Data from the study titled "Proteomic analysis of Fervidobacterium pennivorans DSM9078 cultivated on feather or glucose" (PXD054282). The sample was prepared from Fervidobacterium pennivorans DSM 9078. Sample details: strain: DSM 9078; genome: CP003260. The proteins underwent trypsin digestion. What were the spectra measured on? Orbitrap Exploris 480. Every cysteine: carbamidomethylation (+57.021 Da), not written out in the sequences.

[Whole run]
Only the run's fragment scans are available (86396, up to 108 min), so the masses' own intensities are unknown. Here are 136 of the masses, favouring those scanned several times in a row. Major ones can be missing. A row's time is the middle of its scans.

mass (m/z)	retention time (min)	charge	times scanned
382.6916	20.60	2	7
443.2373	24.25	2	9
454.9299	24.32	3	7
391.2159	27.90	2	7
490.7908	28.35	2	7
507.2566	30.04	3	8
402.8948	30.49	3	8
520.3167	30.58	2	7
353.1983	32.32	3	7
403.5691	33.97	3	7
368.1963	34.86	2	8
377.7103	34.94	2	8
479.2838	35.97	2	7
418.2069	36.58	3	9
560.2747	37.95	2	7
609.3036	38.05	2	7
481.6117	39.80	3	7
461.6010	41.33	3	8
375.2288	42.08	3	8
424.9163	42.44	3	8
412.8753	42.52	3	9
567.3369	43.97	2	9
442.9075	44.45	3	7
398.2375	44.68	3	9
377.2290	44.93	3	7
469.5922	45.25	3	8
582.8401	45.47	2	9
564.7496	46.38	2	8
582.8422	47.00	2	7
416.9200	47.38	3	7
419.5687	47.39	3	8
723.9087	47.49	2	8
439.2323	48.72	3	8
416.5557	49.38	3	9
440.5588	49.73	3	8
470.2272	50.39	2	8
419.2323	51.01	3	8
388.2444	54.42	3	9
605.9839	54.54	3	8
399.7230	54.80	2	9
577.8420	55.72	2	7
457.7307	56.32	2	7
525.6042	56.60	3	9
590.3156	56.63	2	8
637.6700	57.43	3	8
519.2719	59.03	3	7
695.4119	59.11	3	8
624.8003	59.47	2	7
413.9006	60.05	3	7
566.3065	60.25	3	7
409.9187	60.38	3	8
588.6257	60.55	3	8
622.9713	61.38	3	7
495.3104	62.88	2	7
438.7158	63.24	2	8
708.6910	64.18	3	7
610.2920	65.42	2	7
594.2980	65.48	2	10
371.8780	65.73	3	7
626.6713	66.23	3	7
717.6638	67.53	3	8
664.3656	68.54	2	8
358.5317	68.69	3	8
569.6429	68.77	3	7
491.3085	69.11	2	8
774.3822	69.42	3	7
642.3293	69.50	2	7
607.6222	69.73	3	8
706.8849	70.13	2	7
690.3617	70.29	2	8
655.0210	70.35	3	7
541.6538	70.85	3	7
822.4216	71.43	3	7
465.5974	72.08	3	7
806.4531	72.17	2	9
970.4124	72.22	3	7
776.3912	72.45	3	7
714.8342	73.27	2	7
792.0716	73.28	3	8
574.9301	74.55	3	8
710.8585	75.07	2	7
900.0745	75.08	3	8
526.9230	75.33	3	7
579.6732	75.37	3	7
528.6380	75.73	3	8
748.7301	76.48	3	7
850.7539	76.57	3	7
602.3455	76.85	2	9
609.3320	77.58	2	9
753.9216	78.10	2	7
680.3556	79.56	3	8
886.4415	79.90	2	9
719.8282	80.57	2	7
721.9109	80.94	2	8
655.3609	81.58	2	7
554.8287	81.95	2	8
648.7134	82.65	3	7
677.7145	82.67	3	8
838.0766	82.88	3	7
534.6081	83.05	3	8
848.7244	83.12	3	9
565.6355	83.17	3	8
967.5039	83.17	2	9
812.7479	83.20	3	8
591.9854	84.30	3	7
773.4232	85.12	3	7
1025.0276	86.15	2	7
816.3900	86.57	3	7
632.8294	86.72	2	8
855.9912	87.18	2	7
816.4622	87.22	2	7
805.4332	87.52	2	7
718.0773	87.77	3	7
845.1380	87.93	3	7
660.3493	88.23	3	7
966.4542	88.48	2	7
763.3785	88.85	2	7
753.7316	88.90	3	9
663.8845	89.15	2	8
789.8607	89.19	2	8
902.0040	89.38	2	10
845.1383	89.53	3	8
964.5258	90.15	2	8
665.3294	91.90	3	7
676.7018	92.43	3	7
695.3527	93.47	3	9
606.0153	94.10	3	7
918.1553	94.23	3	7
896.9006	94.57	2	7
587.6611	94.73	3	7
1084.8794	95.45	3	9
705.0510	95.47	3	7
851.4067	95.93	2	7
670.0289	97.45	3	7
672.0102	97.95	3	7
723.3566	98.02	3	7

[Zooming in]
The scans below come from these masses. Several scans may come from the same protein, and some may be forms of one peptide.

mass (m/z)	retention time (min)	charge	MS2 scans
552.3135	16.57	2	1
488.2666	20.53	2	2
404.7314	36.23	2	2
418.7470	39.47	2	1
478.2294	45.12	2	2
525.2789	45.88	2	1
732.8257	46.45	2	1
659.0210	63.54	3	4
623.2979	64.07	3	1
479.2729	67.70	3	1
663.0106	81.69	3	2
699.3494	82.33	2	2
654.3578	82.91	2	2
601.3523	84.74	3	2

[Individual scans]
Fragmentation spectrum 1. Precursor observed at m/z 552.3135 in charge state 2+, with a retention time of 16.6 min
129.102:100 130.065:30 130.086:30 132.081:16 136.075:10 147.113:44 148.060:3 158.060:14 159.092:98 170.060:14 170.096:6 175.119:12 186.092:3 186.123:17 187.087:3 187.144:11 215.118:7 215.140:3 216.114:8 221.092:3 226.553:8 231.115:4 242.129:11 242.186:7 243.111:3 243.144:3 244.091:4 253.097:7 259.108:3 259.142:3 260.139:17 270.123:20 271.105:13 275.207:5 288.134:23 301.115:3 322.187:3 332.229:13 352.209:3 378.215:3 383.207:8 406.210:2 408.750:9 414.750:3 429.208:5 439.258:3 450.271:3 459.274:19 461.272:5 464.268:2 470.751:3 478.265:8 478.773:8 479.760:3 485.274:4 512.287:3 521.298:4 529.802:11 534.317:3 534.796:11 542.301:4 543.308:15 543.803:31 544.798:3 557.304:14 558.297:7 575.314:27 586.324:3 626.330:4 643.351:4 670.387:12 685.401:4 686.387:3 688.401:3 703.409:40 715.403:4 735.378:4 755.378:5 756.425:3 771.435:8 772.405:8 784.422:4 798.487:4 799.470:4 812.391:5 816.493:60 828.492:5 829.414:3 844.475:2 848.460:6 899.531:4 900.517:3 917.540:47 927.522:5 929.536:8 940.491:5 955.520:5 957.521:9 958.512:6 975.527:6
Shortlist:
1) WTIKNEGKK (0.99)
Assigned peaks: y1-H2O (129.102); y1-NH3 (130.086); y1 (147.113); immonium W (159.092); int(GK) (186.123); int(TI-CO) (187.144); int(TI) (215.140); int(IK) (242.186); int(KN) (243.144); int(NE) (244.091); a2 (260.139); b2-H2O (270.123); y2 (275.207); b2 (288.134); int(NEG) (301.115); y3 (332.229); y6++ (352.209); b3-H2O (383.207); b7-H2O++ (406.210); y7++ (408.750); int(KNEG) (429.208); y8-H2O++ (450.271); y8++ (459.274); y4 (461.272); b8-NH3++ (470.751); int(IKNE) (485.274); b4-NH3 (512.287); precursor-H2O++ (543.308); precursor-NH3++ (543.803); y5-H2O (557.304); y5 (575.314); b5-NH3 (626.330); b5 (643.351); y6-H2O (685.401); y6-NH3 (686.387); y6 (703.409); b6-NH3 (755.378); b6 (772.405); y7-H2O (798.487); y7-NH3 (799.470); b7-NH3 (812.391); y7 (816.493); b7 (829.414); y8-H2O (899.531); y8-NH3 (900.517); y8 (917.540); b8-NH3 (940.491); b8 (957.521)

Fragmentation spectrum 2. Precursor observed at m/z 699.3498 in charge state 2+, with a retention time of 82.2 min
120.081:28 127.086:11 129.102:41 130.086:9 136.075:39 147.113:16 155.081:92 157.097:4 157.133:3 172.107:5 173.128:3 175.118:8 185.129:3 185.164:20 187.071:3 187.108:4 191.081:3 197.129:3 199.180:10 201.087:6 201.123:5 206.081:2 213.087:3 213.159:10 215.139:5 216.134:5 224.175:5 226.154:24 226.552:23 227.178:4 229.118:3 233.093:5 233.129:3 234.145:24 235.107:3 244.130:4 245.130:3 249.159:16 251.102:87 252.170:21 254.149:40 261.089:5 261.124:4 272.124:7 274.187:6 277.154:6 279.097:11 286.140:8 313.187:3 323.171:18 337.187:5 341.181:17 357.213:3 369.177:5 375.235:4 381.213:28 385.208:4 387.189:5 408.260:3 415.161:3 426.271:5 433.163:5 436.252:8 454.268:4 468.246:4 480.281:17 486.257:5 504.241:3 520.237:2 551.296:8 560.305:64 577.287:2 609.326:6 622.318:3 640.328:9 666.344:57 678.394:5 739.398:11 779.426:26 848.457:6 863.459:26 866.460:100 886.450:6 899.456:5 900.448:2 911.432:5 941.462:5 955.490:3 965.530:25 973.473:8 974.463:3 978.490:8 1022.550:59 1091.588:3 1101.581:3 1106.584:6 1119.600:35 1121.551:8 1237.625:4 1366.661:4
Shortlist:
1) DYPGVSIGEVFSK (0.99)
Assigned peaks: immonium F (120.081); int(PG-CO) (127.086); y1-H2O (129.102); y1-NH3 (130.086); immonium Y (136.075); y1 (147.113); int(PG) (155.081); int(GV) (157.097); int(SI-CO) (173.128); int(GE) (187.071); int(VS) (187.108); int(SI) (201.123); y2-H2O (216.134); int(EV) (229.118); int(YP-CO) (233.129); y2 (234.145); int(FS) (235.107); int(GVS) (244.130); a2 (251.102); int(PGV) (254.149); b2-H2O (261.089); int(YP) (261.124); b2 (279.097); int(GEV) (286.140); int(PGVS) (341.181); int(GVSI) (357.213); y3 (381.213); int(SIGE) (387.189); b4-H2O (415.161); int(PGVSI) (454.268); y4 (480.281); y11-H2O++ (551.296); y11++ (560.305); y5 (609.326); y6 (666.344); y7 (779.426); y8-H2O (848.457); y8 (866.460); y9 (965.530); y10 (1022.550); y11 (1119.600)
Probably co-isolated: VLAEALMEMKDPYIDTVR [z=3] - y1 (175.118); b2 (213.159); y2 (274.187); y3 (375.235); y7 (863.459); y8 (978.490); y9 (1106.584); y10 (1237.625); y11 (1366.661)

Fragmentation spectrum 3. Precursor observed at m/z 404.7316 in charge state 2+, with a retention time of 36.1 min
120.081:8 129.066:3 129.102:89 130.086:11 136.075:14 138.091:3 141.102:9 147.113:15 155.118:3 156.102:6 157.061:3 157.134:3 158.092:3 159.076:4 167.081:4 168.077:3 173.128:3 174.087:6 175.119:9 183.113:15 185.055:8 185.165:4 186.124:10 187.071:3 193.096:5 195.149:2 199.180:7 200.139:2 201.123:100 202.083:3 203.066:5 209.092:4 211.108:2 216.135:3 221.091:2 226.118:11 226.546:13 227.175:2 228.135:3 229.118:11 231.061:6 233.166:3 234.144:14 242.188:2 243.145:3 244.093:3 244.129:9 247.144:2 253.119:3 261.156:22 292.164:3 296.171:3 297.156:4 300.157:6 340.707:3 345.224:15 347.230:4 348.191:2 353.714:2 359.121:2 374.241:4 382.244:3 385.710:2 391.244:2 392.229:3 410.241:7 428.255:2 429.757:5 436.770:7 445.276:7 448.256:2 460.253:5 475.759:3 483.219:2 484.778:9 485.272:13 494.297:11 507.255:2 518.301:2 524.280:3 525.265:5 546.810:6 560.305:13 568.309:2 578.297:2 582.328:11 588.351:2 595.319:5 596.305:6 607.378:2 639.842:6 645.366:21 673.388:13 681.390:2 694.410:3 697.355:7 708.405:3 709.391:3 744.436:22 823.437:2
Shortlist:
1) NSIFISK (0.90)
Assigned peaks: immonium F (120.081); y1-H2O (129.102); y1-NH3 (130.086); y1 (147.113); a2 (174.087); b2-NH3 (185.055); b2 (202.083); y2-H2O (216.135); y2 (234.144); b3-H2O (297.156); y3 (347.230); y4 (494.297); y5 (607.378); y6 (694.410)
Probably co-isolated: DLQGKIDAINK [z=3] - b2 (229.118); y2 (261.156); y3 (374.241); y4 (445.276); y5 (560.305); y6 (673.388)

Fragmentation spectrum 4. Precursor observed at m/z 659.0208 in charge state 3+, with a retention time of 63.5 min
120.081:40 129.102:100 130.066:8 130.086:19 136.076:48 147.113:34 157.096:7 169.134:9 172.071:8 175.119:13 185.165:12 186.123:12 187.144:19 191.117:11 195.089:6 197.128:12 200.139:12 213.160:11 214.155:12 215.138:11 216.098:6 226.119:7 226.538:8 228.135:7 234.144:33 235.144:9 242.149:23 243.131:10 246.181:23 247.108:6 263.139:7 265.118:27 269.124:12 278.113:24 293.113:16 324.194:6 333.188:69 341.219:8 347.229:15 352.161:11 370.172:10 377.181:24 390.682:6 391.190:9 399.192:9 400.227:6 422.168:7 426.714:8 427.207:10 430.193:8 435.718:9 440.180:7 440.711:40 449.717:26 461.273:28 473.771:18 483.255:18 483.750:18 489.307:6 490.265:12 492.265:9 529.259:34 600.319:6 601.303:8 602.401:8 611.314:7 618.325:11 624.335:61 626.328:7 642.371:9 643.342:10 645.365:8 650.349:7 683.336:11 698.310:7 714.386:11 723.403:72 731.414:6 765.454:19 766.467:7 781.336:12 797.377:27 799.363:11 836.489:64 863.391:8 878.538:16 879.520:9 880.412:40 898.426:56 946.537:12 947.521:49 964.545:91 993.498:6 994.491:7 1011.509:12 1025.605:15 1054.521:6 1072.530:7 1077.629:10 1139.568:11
Shortlist:
1) VGKDEPGNTIQIVYNISK (0.99)
Assigned peaks: a2 (129.102); y1-NH3 (130.086); immonium Y (136.076); y1 (147.113); b2 (157.096); int(GN) (172.071); int(IV-CO) (185.165); int(GK) (186.123); int(TI-CO) (187.144); int(TI-H2O) (197.128); int(NI-CO) (200.139); int(IV) (213.160); int(IQ-CO) (214.155); int(TI) (215.138); int(NT) (216.098); int(NI) (228.135); y2 (234.144); int(VY-CO) (235.144); int(IQ) (242.149); int(VY) (263.139); int(PGN) (269.124); int(YN) (278.113); int(QIV) (341.219); y3 (347.229); int(PGNT) (370.172); int(VYN) (377.181); b8-NH3++ (390.682); b8++ (399.192); int(GKDE) (430.193); b9-H2O++ (440.711); b9++ (449.717); y4 (461.273); y8-H2O++ (473.771); int(PGNTI) (483.255); int(IVYN) (490.265); b5 (529.259); int(PGNTIQ) (611.314); y5 (624.335); b7 (683.336); y6 (723.403); b8 (797.377); y7 (836.489); b9-H2O (880.412); b9 (898.426); y8-H2O (946.537); y8-NH3 (947.521); y8 (964.545); b10-H2O (993.498); b10-NH3 (994.491); b10 (1011.509); y9 (1077.629); b11 (1139.568)

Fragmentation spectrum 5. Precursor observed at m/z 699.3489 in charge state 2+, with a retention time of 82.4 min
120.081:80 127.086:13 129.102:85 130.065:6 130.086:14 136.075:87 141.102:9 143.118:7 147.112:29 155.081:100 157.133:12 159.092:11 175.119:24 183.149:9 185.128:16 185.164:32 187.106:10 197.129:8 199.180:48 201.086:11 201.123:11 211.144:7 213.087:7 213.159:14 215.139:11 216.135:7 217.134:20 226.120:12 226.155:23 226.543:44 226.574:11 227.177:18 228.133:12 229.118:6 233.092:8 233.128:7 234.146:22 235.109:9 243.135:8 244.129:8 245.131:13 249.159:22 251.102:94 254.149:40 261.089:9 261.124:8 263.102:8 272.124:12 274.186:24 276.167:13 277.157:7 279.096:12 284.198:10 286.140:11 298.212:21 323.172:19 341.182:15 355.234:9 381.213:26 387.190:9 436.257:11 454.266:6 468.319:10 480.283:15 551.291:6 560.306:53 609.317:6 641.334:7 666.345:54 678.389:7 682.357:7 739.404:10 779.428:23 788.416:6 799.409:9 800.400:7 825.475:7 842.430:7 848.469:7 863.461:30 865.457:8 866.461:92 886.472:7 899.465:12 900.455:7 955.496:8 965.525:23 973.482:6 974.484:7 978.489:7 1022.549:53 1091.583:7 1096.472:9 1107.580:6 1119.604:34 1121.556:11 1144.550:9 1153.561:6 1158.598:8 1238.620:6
Same precursor as scan 2 and at about the same time. The peaks in common include that scan's y5, y6, y7, y8, y9, y10, y11 and y11++.
Shortlist:
1) DYPGVSIGEVFSK (0.99)
Assigned peaks: immonium F (120.081); y1-H2O (129.102); y1-NH3 (130.086); immonium Y (136.075); y1 (147.112); y2-H2O (216.135); int(GVS-H2O) (226.120); y2 (234.146); int(GVS) (244.129); a2 (251.102); int(PGV) (254.149); b2-H2O (261.089); b2 (279.096); int(GEV) (286.140); int(PGVS) (341.182); y3 (381.213); int(SIGE) (387.190); int(PGVSI) (454.266); y4 (480.283); y11++ (560.306); y5 (609.317); y6 (666.345); y7 (779.428); y8 (866.461); y9 (965.525); y10 (1022.549); y11 (1119.604)

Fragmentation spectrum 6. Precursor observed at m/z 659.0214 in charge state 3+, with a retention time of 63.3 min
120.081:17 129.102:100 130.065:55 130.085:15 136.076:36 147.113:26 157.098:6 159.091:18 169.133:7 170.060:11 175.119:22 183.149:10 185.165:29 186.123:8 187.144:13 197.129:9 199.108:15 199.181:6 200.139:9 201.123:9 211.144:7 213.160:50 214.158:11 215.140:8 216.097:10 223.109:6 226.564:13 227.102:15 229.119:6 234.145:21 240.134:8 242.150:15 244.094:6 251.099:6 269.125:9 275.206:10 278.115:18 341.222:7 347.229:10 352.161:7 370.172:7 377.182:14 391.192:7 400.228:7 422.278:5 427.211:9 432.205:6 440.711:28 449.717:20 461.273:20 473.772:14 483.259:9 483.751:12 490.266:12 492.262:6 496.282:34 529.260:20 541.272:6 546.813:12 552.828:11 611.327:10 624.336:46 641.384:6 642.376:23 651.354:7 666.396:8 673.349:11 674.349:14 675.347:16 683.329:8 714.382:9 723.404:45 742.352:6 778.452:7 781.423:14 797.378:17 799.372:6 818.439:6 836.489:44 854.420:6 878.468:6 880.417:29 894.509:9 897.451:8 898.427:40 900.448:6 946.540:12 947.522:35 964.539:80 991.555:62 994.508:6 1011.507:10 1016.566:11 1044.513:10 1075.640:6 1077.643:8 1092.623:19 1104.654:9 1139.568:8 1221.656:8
The same precursor as scan 4 and at about the same time. Recurring here: scan 4's y1, y2, y3, y4, y5, y6, y7 and y8.
Shortlist:
1) VGKDEPGNTIQIVYNISK (0.99)
Assigned peaks: a2 (129.102); y1-NH3 (130.085); immonium Y (136.076); y1 (147.113); b2 (157.098); int(IV-CO) (185.165); int(GK) (186.123); int(TI-CO) (187.144); int(TI-H2O) (197.129); int(EP-CO) (199.108); int(IS) (201.123); int(IV) (213.160); int(TI) (215.140); int(NT) (216.097); int(EP) (227.102); y2 (234.145); int(IQ) (242.150); int(PGN) (269.125); int(YN) (278.115); y3 (347.229); int(PGNT) (370.172); int(VYN) (377.182); b9-H2O++ (440.711); b9++ (449.717); y4 (461.273); y8-H2O++ (473.772); int(PGNTI) (483.259); int(IVYN) (490.266); b5 (529.260); y5 (624.336); b7 (683.329); y6 (723.404); b8 (797.378); y7 (836.489); b9-H2O (880.417); b9 (898.427); y8-H2O (946.540); y8-NH3 (947.522); y8 (964.539); b10 (1011.507); b11 (1139.568)

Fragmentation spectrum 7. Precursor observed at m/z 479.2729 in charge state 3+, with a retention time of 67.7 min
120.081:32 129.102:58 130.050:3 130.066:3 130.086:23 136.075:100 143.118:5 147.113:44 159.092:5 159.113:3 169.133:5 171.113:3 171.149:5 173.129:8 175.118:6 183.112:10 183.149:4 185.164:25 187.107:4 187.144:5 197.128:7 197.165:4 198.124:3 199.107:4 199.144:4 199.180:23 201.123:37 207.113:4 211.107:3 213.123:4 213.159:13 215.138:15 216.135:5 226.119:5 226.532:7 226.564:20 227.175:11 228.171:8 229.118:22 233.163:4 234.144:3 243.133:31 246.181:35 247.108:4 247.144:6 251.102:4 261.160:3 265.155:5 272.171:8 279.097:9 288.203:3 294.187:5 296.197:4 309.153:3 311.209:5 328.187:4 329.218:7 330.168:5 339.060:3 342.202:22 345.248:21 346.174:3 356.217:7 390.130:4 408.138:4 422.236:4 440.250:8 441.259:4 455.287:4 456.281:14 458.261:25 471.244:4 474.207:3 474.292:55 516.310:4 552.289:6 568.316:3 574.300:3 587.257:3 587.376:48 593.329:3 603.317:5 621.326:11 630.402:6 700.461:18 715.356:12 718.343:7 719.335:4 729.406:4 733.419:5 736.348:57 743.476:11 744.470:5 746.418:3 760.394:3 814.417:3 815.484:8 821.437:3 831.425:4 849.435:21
Shortlist:
1) KSIEYDLIEVVK (0.85)
2) KSIEYDLLEVVK (0.15)
I/L variants: identical fragment masses.
Assigned peaks (first sequence): y1-H2O (129.102); y1-NH3 (130.086); immonium Y (136.075); y1 (147.113); int(VV-CO) (171.149); y3++ (173.129); int(SI-H2O) (183.112); b2-H2O (198.124); b2-NH3 (199.107); int(VV) (199.144); int(LI-CO) (199.180); int(SI) (201.123); int(IE-CO) (215.138); b2 (216.135); int(LI) (227.175); y2-H2O (228.171); int(DL) (229.118); int(IE) (243.133); y2 (246.181); int(YD-CO) (251.102); int(YD) (279.097); b3-H2O (311.209); int(EVV) (328.187); b3 (329.218); int(SIE) (330.168); int(DLI) (342.202); y3 (345.248); int(LIE) (356.217); int(EYD-H2O) (390.130); int(EYD) (408.138); b4-H2O (440.250); int(LIEV) (455.287); y4-H2O (456.281); b4 (458.261); int(DLIE) (471.244); y4 (474.292); y5 (587.376); a5 (593.329); b5-H2O (603.317); b5 (621.326); y6 (700.461); b6-H2O (718.343); b6 (736.348); y7 (815.484); a7 (821.437); b7-H2O (831.425); b7 (849.435)

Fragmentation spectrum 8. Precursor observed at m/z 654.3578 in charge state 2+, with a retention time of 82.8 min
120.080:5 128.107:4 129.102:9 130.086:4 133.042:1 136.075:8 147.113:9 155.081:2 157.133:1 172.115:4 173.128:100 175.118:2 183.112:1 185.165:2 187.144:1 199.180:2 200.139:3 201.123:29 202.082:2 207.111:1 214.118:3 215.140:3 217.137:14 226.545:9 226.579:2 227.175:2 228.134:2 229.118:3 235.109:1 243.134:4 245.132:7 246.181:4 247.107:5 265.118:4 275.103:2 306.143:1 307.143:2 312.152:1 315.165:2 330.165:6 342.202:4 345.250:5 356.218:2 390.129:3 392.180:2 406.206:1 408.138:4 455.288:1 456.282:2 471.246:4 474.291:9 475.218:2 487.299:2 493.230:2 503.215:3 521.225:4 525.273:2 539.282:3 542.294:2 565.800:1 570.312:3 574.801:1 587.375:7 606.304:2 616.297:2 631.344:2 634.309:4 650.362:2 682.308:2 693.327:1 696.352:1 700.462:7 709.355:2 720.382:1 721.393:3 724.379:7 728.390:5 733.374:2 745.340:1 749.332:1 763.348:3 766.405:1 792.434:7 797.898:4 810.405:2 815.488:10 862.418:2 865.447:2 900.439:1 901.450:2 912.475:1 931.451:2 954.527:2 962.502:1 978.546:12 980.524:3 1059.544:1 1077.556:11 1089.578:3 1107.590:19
Against scan 7, this peptide measures about 128.10 Da lighter. Recurring here: scan 7's y1, y2, y3, y4, y5, y6 and y7. Shifted by that mass: scan 7's b3 to 201.123 (b2 here), b4 to 330.165 (b3 here), b5 to 493.230 (b4 here).
Shortlist:
1) SIEYDLIEVVK (0.85)
2) SIEYDLLEVVK (0.15)
I/L variants: identical fragment masses.
Assigned peaks (first sequence): y1-H2O (129.102); y1-NH3 (130.086); immonium Y (136.075); y1 (147.113); a2 (173.128); b2-H2O (183.112); int(LI-CO) (199.180); b2 (201.123); int(IE-CO) (215.140); int(LI) (227.175); int(DL) (229.118); int(IE) (243.134); y2 (246.181); b3-H2O (312.152); b3 (330.165); int(DLI) (342.202); y3 (345.250); int(LIE) (356.218); int(EYD-H2O) (390.129); int(YDL) (392.180); int(EYD) (408.138); int(LIEV) (455.288); y4-H2O (456.282); int(DLIE) (471.246); y4 (474.291); b4-H2O (475.218); b4 (493.230); int(IEYD) (521.225); y5 (587.375); y6 (700.462); y7 (815.488); y8 (978.546); y9-H2O (1089.578); y9 (1107.590)

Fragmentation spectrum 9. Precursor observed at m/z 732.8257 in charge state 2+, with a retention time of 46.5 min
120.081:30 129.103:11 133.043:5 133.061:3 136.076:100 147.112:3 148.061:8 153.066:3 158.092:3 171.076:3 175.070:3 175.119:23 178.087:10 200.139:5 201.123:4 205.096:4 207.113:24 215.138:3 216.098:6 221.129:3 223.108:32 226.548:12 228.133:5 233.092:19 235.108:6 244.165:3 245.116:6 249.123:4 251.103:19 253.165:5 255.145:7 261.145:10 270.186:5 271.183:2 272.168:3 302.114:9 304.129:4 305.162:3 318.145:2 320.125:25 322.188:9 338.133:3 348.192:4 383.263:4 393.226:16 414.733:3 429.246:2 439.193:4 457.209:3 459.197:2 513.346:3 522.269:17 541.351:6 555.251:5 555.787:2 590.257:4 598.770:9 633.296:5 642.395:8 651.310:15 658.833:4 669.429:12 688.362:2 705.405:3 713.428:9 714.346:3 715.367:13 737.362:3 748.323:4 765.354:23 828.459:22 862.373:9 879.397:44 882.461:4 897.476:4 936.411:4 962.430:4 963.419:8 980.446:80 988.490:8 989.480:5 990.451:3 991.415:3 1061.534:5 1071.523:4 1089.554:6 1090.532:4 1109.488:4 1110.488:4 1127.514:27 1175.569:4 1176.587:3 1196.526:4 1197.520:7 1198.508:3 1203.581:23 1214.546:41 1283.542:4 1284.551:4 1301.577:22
Shortlist:
1) YSSFTNNEEAFR (0.99)
Assigned peaks: immonium F (120.081); immonium Y (136.076); y1-NH3 (158.092); int(SS) (175.070); y1 (175.119); int(SF-CO) (207.113); int(TN) (216.098); int(FT-CO) (221.129); a2 (223.108); b2-H2O (233.092); int(SF) (235.108); int(FT) (249.123); b2 (251.103); y2-NH3 (305.162); b3-H2O (320.125); y2 (322.188); b3 (338.133); y3 (393.226); y4 (522.269); y9-H2O++ (555.251); y10-H2O++ (598.770); y5-H2O (633.296); y5 (651.310); y6-NH3 (748.323); y6 (765.354); y7-NH3 (862.373); y7 (879.397); y8-H2O (962.430); y8-NH3 (963.419); y8 (980.446); y9-NH3 (1110.488); y9 (1127.514); y10-H2O (1196.526); y10-NH3 (1197.520); y10 (1214.546); y11-NH3 (1284.551); y11 (1301.577)

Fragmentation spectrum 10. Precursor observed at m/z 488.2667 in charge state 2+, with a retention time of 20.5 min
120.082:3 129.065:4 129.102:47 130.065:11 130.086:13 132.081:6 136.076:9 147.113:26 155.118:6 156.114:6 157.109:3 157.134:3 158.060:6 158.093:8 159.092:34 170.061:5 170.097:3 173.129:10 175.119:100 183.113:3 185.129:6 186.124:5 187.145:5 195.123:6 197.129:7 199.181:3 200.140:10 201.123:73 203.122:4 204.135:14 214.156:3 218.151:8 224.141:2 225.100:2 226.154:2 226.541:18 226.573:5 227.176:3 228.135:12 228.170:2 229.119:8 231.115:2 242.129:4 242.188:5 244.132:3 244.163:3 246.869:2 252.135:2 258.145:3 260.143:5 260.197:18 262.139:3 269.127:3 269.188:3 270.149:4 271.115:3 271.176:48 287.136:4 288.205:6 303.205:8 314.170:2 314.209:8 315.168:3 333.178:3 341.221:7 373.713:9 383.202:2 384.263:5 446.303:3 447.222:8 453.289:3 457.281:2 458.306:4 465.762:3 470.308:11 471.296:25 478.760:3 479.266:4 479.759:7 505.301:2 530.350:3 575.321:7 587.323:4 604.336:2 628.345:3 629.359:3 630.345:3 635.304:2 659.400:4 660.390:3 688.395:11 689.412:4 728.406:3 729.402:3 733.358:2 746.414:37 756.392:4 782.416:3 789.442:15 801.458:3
Compared with scan 1, this peptide measures about 128.09 Da lighter. The peaks in common include that scan's y1. Moved by the same mass: that scan's y3 to 204.135 (y2 here), y4 to 333.178 (y3 here), y5 to 447.222 (y4 here), y6 to 575.321 (y5 here), y7 to 688.395 (y6 here).
Shortlist:
1) WTIKNEGK (0.98)
Assigned peaks: y1-H2O (129.102); y1-NH3 (130.086); y1 (147.113); immonium W (159.092); y2-H2O (186.124); y2 (204.135); a2 (260.143); y3-H2O (315.168); y3 (333.178); b3-H2O (383.202); y4 (447.222); precursor-H2O++ (479.266); precursor-NH3++ (479.759); y5 (575.321); y6 (688.395); y7 (789.442)

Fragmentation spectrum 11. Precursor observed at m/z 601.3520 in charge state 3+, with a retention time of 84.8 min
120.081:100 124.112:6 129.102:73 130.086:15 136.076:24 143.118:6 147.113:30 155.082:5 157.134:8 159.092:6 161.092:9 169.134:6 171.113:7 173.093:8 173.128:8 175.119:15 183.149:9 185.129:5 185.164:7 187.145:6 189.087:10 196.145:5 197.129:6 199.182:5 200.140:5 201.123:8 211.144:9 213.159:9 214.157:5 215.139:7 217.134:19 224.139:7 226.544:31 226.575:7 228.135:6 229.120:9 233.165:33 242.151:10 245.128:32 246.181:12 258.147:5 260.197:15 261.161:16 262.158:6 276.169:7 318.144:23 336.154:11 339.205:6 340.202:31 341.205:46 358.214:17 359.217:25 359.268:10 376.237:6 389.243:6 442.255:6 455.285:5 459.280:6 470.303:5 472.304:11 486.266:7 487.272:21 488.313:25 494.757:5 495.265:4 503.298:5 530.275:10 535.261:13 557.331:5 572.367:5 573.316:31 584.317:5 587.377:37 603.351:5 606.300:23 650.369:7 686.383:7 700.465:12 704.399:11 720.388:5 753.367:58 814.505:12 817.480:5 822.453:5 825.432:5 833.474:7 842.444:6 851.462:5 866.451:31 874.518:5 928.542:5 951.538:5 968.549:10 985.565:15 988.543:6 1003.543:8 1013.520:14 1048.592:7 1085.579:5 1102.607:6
Shortlist:
1) IFKVDTLGNNLVELVK (0.99)
Assigned peaks: immonium F (120.081); y1-H2O (129.102); y1-NH3 (130.086); y1 (147.113); a2 (233.165); y2 (246.181); b2 (261.161); y3 (359.268); int(LVEL) (455.285); b4-H2O (470.303); b9-NH3++ (486.266); y4 (488.313); y5 (587.377); b5 (603.351); b6-H2O (686.383); y6 (700.465); b6 (704.399); y7 (814.505); b7 (817.480); b8 (874.518); y8 (928.542); y9-NH3 (968.549); y9 (985.565); b9 (988.543); b10-NH3 (1085.579); b10 (1102.607)
Probably co-isolated: TSFLFASWSR [z=2] - y1 (175.119); b2 (189.087); b3 (336.154); y4 (535.261); y5 (606.300); y6 (753.367); y7 (866.451); y8 (1013.520)

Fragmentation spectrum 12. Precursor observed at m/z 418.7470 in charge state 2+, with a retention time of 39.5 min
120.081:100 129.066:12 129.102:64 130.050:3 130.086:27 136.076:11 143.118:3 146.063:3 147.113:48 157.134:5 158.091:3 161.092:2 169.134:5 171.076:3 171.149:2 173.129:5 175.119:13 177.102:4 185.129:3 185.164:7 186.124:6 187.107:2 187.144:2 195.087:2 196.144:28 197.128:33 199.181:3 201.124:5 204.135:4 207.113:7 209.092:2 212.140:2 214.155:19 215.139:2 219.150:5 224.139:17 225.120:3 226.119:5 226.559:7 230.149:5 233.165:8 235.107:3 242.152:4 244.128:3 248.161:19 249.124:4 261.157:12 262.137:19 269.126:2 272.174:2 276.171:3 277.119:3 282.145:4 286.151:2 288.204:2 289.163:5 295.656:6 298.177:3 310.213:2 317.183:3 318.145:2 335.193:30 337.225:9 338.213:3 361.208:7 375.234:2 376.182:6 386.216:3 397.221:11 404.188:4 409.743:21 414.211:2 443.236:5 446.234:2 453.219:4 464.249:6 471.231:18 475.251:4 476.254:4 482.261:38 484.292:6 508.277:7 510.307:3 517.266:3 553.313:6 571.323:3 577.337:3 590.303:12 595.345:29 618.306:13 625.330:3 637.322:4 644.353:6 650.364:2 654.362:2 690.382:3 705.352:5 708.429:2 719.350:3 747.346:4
Shortlist:
1) QIIFSTK (0.99)
Assigned peaks: immonium F (120.081); y1-H2O (129.102); y1-NH3 (130.086); y1 (147.113); int(FS-CO) (207.113); a2 (214.155); b2-H2O (224.139); b2-NH3 (225.120); y2-H2O (230.149); int(FS) (235.107); b2 (242.152); y2 (248.161); y5++ (298.177); y3-H2O (317.183); y3 (335.193); b3-H2O (337.225); precursor-H2O++ (409.743); y4-H2O (464.249); y4 (482.261); b4-H2O (484.292); b5-H2O (571.323); y5-H2O (577.337); y5 (595.345); b6 (690.382); y6 (708.429)

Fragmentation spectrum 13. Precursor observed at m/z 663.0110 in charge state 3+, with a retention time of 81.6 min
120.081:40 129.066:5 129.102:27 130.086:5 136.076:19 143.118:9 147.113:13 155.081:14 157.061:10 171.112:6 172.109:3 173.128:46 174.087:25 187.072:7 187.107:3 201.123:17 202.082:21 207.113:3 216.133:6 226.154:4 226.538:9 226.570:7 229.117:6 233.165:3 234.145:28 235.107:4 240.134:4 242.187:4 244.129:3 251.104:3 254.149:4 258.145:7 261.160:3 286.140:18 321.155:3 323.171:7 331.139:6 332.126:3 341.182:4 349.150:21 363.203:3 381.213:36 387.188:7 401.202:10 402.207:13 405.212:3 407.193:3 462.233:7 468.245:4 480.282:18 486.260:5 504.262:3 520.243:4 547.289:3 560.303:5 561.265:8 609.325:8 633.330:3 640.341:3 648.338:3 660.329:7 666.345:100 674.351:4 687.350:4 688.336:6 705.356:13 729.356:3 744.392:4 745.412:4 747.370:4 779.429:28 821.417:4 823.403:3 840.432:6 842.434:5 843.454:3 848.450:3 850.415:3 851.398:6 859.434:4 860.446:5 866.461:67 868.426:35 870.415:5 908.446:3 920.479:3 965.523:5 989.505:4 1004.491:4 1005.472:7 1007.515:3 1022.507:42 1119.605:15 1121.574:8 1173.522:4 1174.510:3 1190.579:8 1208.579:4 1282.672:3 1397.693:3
Compared with scan 2, this peptide measures about 589.33 Da heavier. Shared peaks include scan 2's y4, y5, y6, y7, y8, y9, y11 and y11++. Moved by the same mass: that scan's b2 to 868.426 (b7 here).
Shortlist:
1) NSFLKDYPGVSIGEVFSK (0.99)
Assigned peaks: immonium F (120.081); y1-H2O (129.102); y1-NH3 (130.086); immonium Y (136.076); int(IG-CO) (143.118); y1 (147.113); int(PG) (155.081); int(IG) (171.112); int(SI-CO) (173.128); a2 (174.087); int(GE) (187.072); int(VS) (187.107); int(SI) (201.123); b2 (202.082); int(SF-CO) (207.113); y2-H2O (216.133); int(EV) (229.117); int(FL-CO) (233.165); y2 (234.145); int(SF) (235.107); int(SIG-H2O) (240.134); int(LK) (242.187); int(KD) (244.129); int(PGV) (254.149); int(SIG) (258.145); int(FL) (261.160); int(GEV) (286.140); a3 (321.155); b3-H2O (331.139); b3-NH3 (332.126); int(PGVS) (341.182); b3 (349.150); y3-H2O (363.203); y3 (381.213); int(SIGE) (387.188); int(KDY) (407.193); b4 (462.233); y4 (480.282); y11++ (560.303); y5 (609.325); y12-NH3++ (633.330); y6-H2O (648.338); y6 (666.345); b6-H2O (687.350); b6-NH3 (688.336); b6 (705.356); y7 (779.429); y8-H2O (848.450); b7-H2O (850.415); b7-NH3 (851.398); y8 (866.461); b7 (868.426); y9 (965.523); b9-H2O (1004.491); b9-NH3 (1005.472); y11 (1119.605); b11-H2O (1190.579); y12 (1282.672); y13 (1397.693)

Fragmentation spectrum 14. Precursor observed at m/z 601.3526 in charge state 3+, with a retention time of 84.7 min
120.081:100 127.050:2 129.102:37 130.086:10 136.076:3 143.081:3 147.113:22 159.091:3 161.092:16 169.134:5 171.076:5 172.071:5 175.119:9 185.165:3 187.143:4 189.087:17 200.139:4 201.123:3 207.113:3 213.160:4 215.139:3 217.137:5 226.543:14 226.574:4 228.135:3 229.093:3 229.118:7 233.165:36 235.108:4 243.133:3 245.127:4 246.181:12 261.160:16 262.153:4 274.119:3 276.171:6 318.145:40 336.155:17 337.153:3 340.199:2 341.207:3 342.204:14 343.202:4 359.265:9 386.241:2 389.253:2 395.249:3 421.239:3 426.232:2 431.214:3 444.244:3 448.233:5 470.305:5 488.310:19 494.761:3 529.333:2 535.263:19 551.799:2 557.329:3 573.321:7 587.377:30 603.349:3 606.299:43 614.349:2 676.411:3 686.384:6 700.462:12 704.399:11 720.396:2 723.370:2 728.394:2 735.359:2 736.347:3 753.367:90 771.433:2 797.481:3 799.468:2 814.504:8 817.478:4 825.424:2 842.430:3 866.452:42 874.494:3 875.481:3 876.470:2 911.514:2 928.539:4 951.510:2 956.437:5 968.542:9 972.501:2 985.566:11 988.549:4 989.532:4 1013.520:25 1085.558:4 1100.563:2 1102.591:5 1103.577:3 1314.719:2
Same precursor as scan 11 and at about the same time. The peaks in common include scan 11's y2, y3, y4, y5, y6, y7, y8 and y9.
Shortlist:
1) IFKVDTLGNNLVELVK (0.99)
Assigned peaks: immonium F (120.081); y1-H2O (129.102); y1-NH3 (130.086); y1 (147.113); a2 (233.165); y2 (246.181); b2 (261.160); int(LVE) (342.204); y3 (359.265); b3 (389.253); int(KVDT) (444.244); y4 (488.310); b10++ (551.799); y5 (587.377); b5 (603.349); b6-H2O (686.384); y6 (700.462); b6 (704.399); y7-NH3 (797.481); b7-H2O (799.468); y7 (814.504); b7 (817.478); b8 (874.494); y8-NH3 (911.514); y8 (928.539); y9-NH3 (968.542); y9 (985.566); b9 (988.549); b10-NH3 (1085.558); b10 (1102.591)
Probably co-isolated: TSFLFASWSR [z=2] - y1 (175.119); b2 (189.087); y2 (262.153); b3 (336.155); y3 (448.233); y4 (535.263); y5 (606.299); y6 (753.367); y7 (866.452); y8 (1013.520)

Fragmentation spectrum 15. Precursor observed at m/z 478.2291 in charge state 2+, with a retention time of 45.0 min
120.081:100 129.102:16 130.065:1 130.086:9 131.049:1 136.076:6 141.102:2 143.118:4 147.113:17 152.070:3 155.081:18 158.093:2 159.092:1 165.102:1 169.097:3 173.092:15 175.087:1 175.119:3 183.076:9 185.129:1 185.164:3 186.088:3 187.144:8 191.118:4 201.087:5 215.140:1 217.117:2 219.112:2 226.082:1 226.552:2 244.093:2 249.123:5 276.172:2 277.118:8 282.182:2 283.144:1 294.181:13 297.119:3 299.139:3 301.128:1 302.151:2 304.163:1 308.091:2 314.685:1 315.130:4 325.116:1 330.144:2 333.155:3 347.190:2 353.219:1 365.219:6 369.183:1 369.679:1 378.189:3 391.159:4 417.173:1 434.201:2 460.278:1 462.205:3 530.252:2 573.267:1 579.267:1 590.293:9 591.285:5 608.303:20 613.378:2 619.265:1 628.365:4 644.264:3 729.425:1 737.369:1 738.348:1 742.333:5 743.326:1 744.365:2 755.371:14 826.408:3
Shortlist:
1) EAFENAFK (0.99)
Assigned peaks: immonium F (120.081); y1-H2O (129.102); y1-NH3 (130.086); y1 (147.113); int(NA-CO) (158.093); a2 (173.092); b2-H2O (183.076); int(NA) (186.088); int(AF-CO) (191.118); b2 (201.087); int(AF) (219.112); int(EN-H2O) (226.082); int(EN) (244.093); int(FE-CO) (249.123); y2-H2O (276.172); int(FE) (277.118); y2 (294.181); int(ENA-H2O) (297.119); int(ENA) (315.130); b3-H2O (330.144); int(NAF) (333.155); y3 (365.219); y6-H2O++ (369.183); y6-NH3++ (369.679); y6++ (378.189); int(FEN) (391.159); y5-H2O (590.293); y5 (608.303); b6-H2O (644.264); y6-NH3 (738.348); y6 (755.371); y7 (826.408)

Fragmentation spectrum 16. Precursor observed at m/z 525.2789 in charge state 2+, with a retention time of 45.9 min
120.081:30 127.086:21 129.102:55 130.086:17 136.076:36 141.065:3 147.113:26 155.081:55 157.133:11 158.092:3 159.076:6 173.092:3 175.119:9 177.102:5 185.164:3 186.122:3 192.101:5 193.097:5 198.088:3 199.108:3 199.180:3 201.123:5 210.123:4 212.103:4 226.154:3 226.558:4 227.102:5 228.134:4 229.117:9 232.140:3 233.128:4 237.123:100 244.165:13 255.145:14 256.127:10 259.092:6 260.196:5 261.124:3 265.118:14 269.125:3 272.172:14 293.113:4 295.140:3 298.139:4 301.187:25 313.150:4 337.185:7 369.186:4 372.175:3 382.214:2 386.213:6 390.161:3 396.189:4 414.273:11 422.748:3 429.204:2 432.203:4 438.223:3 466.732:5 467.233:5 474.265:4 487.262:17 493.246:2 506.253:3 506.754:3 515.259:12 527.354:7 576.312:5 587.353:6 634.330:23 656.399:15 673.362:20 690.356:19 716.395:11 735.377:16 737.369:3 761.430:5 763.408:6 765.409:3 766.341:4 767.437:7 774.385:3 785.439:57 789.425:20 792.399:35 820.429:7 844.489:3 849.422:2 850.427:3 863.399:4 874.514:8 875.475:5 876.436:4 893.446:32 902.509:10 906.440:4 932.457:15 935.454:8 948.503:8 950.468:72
Shortlist:
1) TYEEILGPK (0.99)
Assigned peaks: y1-H2O (129.102); y1-NH3 (130.086); immonium Y (136.076); y1 (147.113); y2-H2O (226.154); a2 (237.123); y2 (244.165); b2 (265.118); y3 (301.187); int(EEI) (372.175); y4 (414.273); y5 (527.354); y6 (656.399); y7 (785.439); y8 (948.503)

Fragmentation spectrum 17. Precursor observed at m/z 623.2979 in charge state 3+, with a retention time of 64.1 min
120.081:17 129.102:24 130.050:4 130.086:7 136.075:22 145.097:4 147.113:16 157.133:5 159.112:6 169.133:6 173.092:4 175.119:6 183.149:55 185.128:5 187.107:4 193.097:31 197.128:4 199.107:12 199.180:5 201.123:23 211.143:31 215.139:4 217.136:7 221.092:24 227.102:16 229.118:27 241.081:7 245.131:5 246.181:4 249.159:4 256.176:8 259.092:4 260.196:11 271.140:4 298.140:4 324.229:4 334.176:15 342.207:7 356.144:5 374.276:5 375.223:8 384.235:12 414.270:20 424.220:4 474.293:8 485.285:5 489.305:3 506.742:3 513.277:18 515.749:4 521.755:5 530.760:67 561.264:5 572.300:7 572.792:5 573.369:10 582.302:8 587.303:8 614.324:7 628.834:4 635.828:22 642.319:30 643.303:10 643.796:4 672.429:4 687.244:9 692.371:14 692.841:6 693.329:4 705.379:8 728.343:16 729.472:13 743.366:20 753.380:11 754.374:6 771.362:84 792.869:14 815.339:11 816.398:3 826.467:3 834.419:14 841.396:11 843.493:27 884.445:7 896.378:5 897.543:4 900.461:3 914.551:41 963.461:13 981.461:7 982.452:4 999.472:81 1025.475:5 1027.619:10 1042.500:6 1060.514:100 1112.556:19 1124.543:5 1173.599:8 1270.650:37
Shortlist: no peptide assigned

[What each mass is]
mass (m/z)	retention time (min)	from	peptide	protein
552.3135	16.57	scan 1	WTIKNEGKK	DUF4340 domain-containing protein (H9UAZ2)
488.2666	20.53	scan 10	WTIKNEGK	DUF4340 domain-containing protein (H9UAZ2)
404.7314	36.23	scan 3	NSIFISK	DUF4340 domain-containing protein (H9UAZ2)
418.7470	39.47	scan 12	QIIFSTK	DUF4340 domain-containing protein (H9UAZ2)
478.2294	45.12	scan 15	EAFENAFK	DUF4340 domain-containing protein (H9UAZ2)
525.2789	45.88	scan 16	TYEEILGPK	DUF4340 domain-containing protein (H9UAZ2)
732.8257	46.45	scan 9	YSSFTNNEEAFR	DUF4340 domain-containing protein (H9UAZ2)
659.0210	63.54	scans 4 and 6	VGKDEPGNTIQIVYNISK	DUF4340 domain-containing protein (H9UAZ2)
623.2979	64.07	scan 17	not assigned	-
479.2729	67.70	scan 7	KSIEYDLIEVVK	DUF4340 domain-containing protein (H9UAZ2)
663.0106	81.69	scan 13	NSFLKDYPGVSIGEVFSK	DUF4340 domain-containing protein (H9UAZ2)
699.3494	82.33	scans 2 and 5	DYPGVSIGEVFSK	DUF4340 domain-containing protein (H9UAZ2)
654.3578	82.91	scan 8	SIEYDLIEVVK	DUF4340 domain-containing protein (H9UAZ2)
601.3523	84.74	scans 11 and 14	IFKVDTLGNNLVELVK	DUF4340 domain-containing protein (H9UAZ2)

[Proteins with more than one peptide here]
- Scans 1, 2, 3, 4, 5, 6, 7, 8, 9, 10, 11, 12, 13, 14, 15 and 16: 13 peptides of DUF4340 domain-containing protein (Ferpe_0548, H9UAZ2). These scans cover residues 54-61, 162-179, 213-242, 248-256, 327-333, 428-439 and 507-538 of its 629 residues.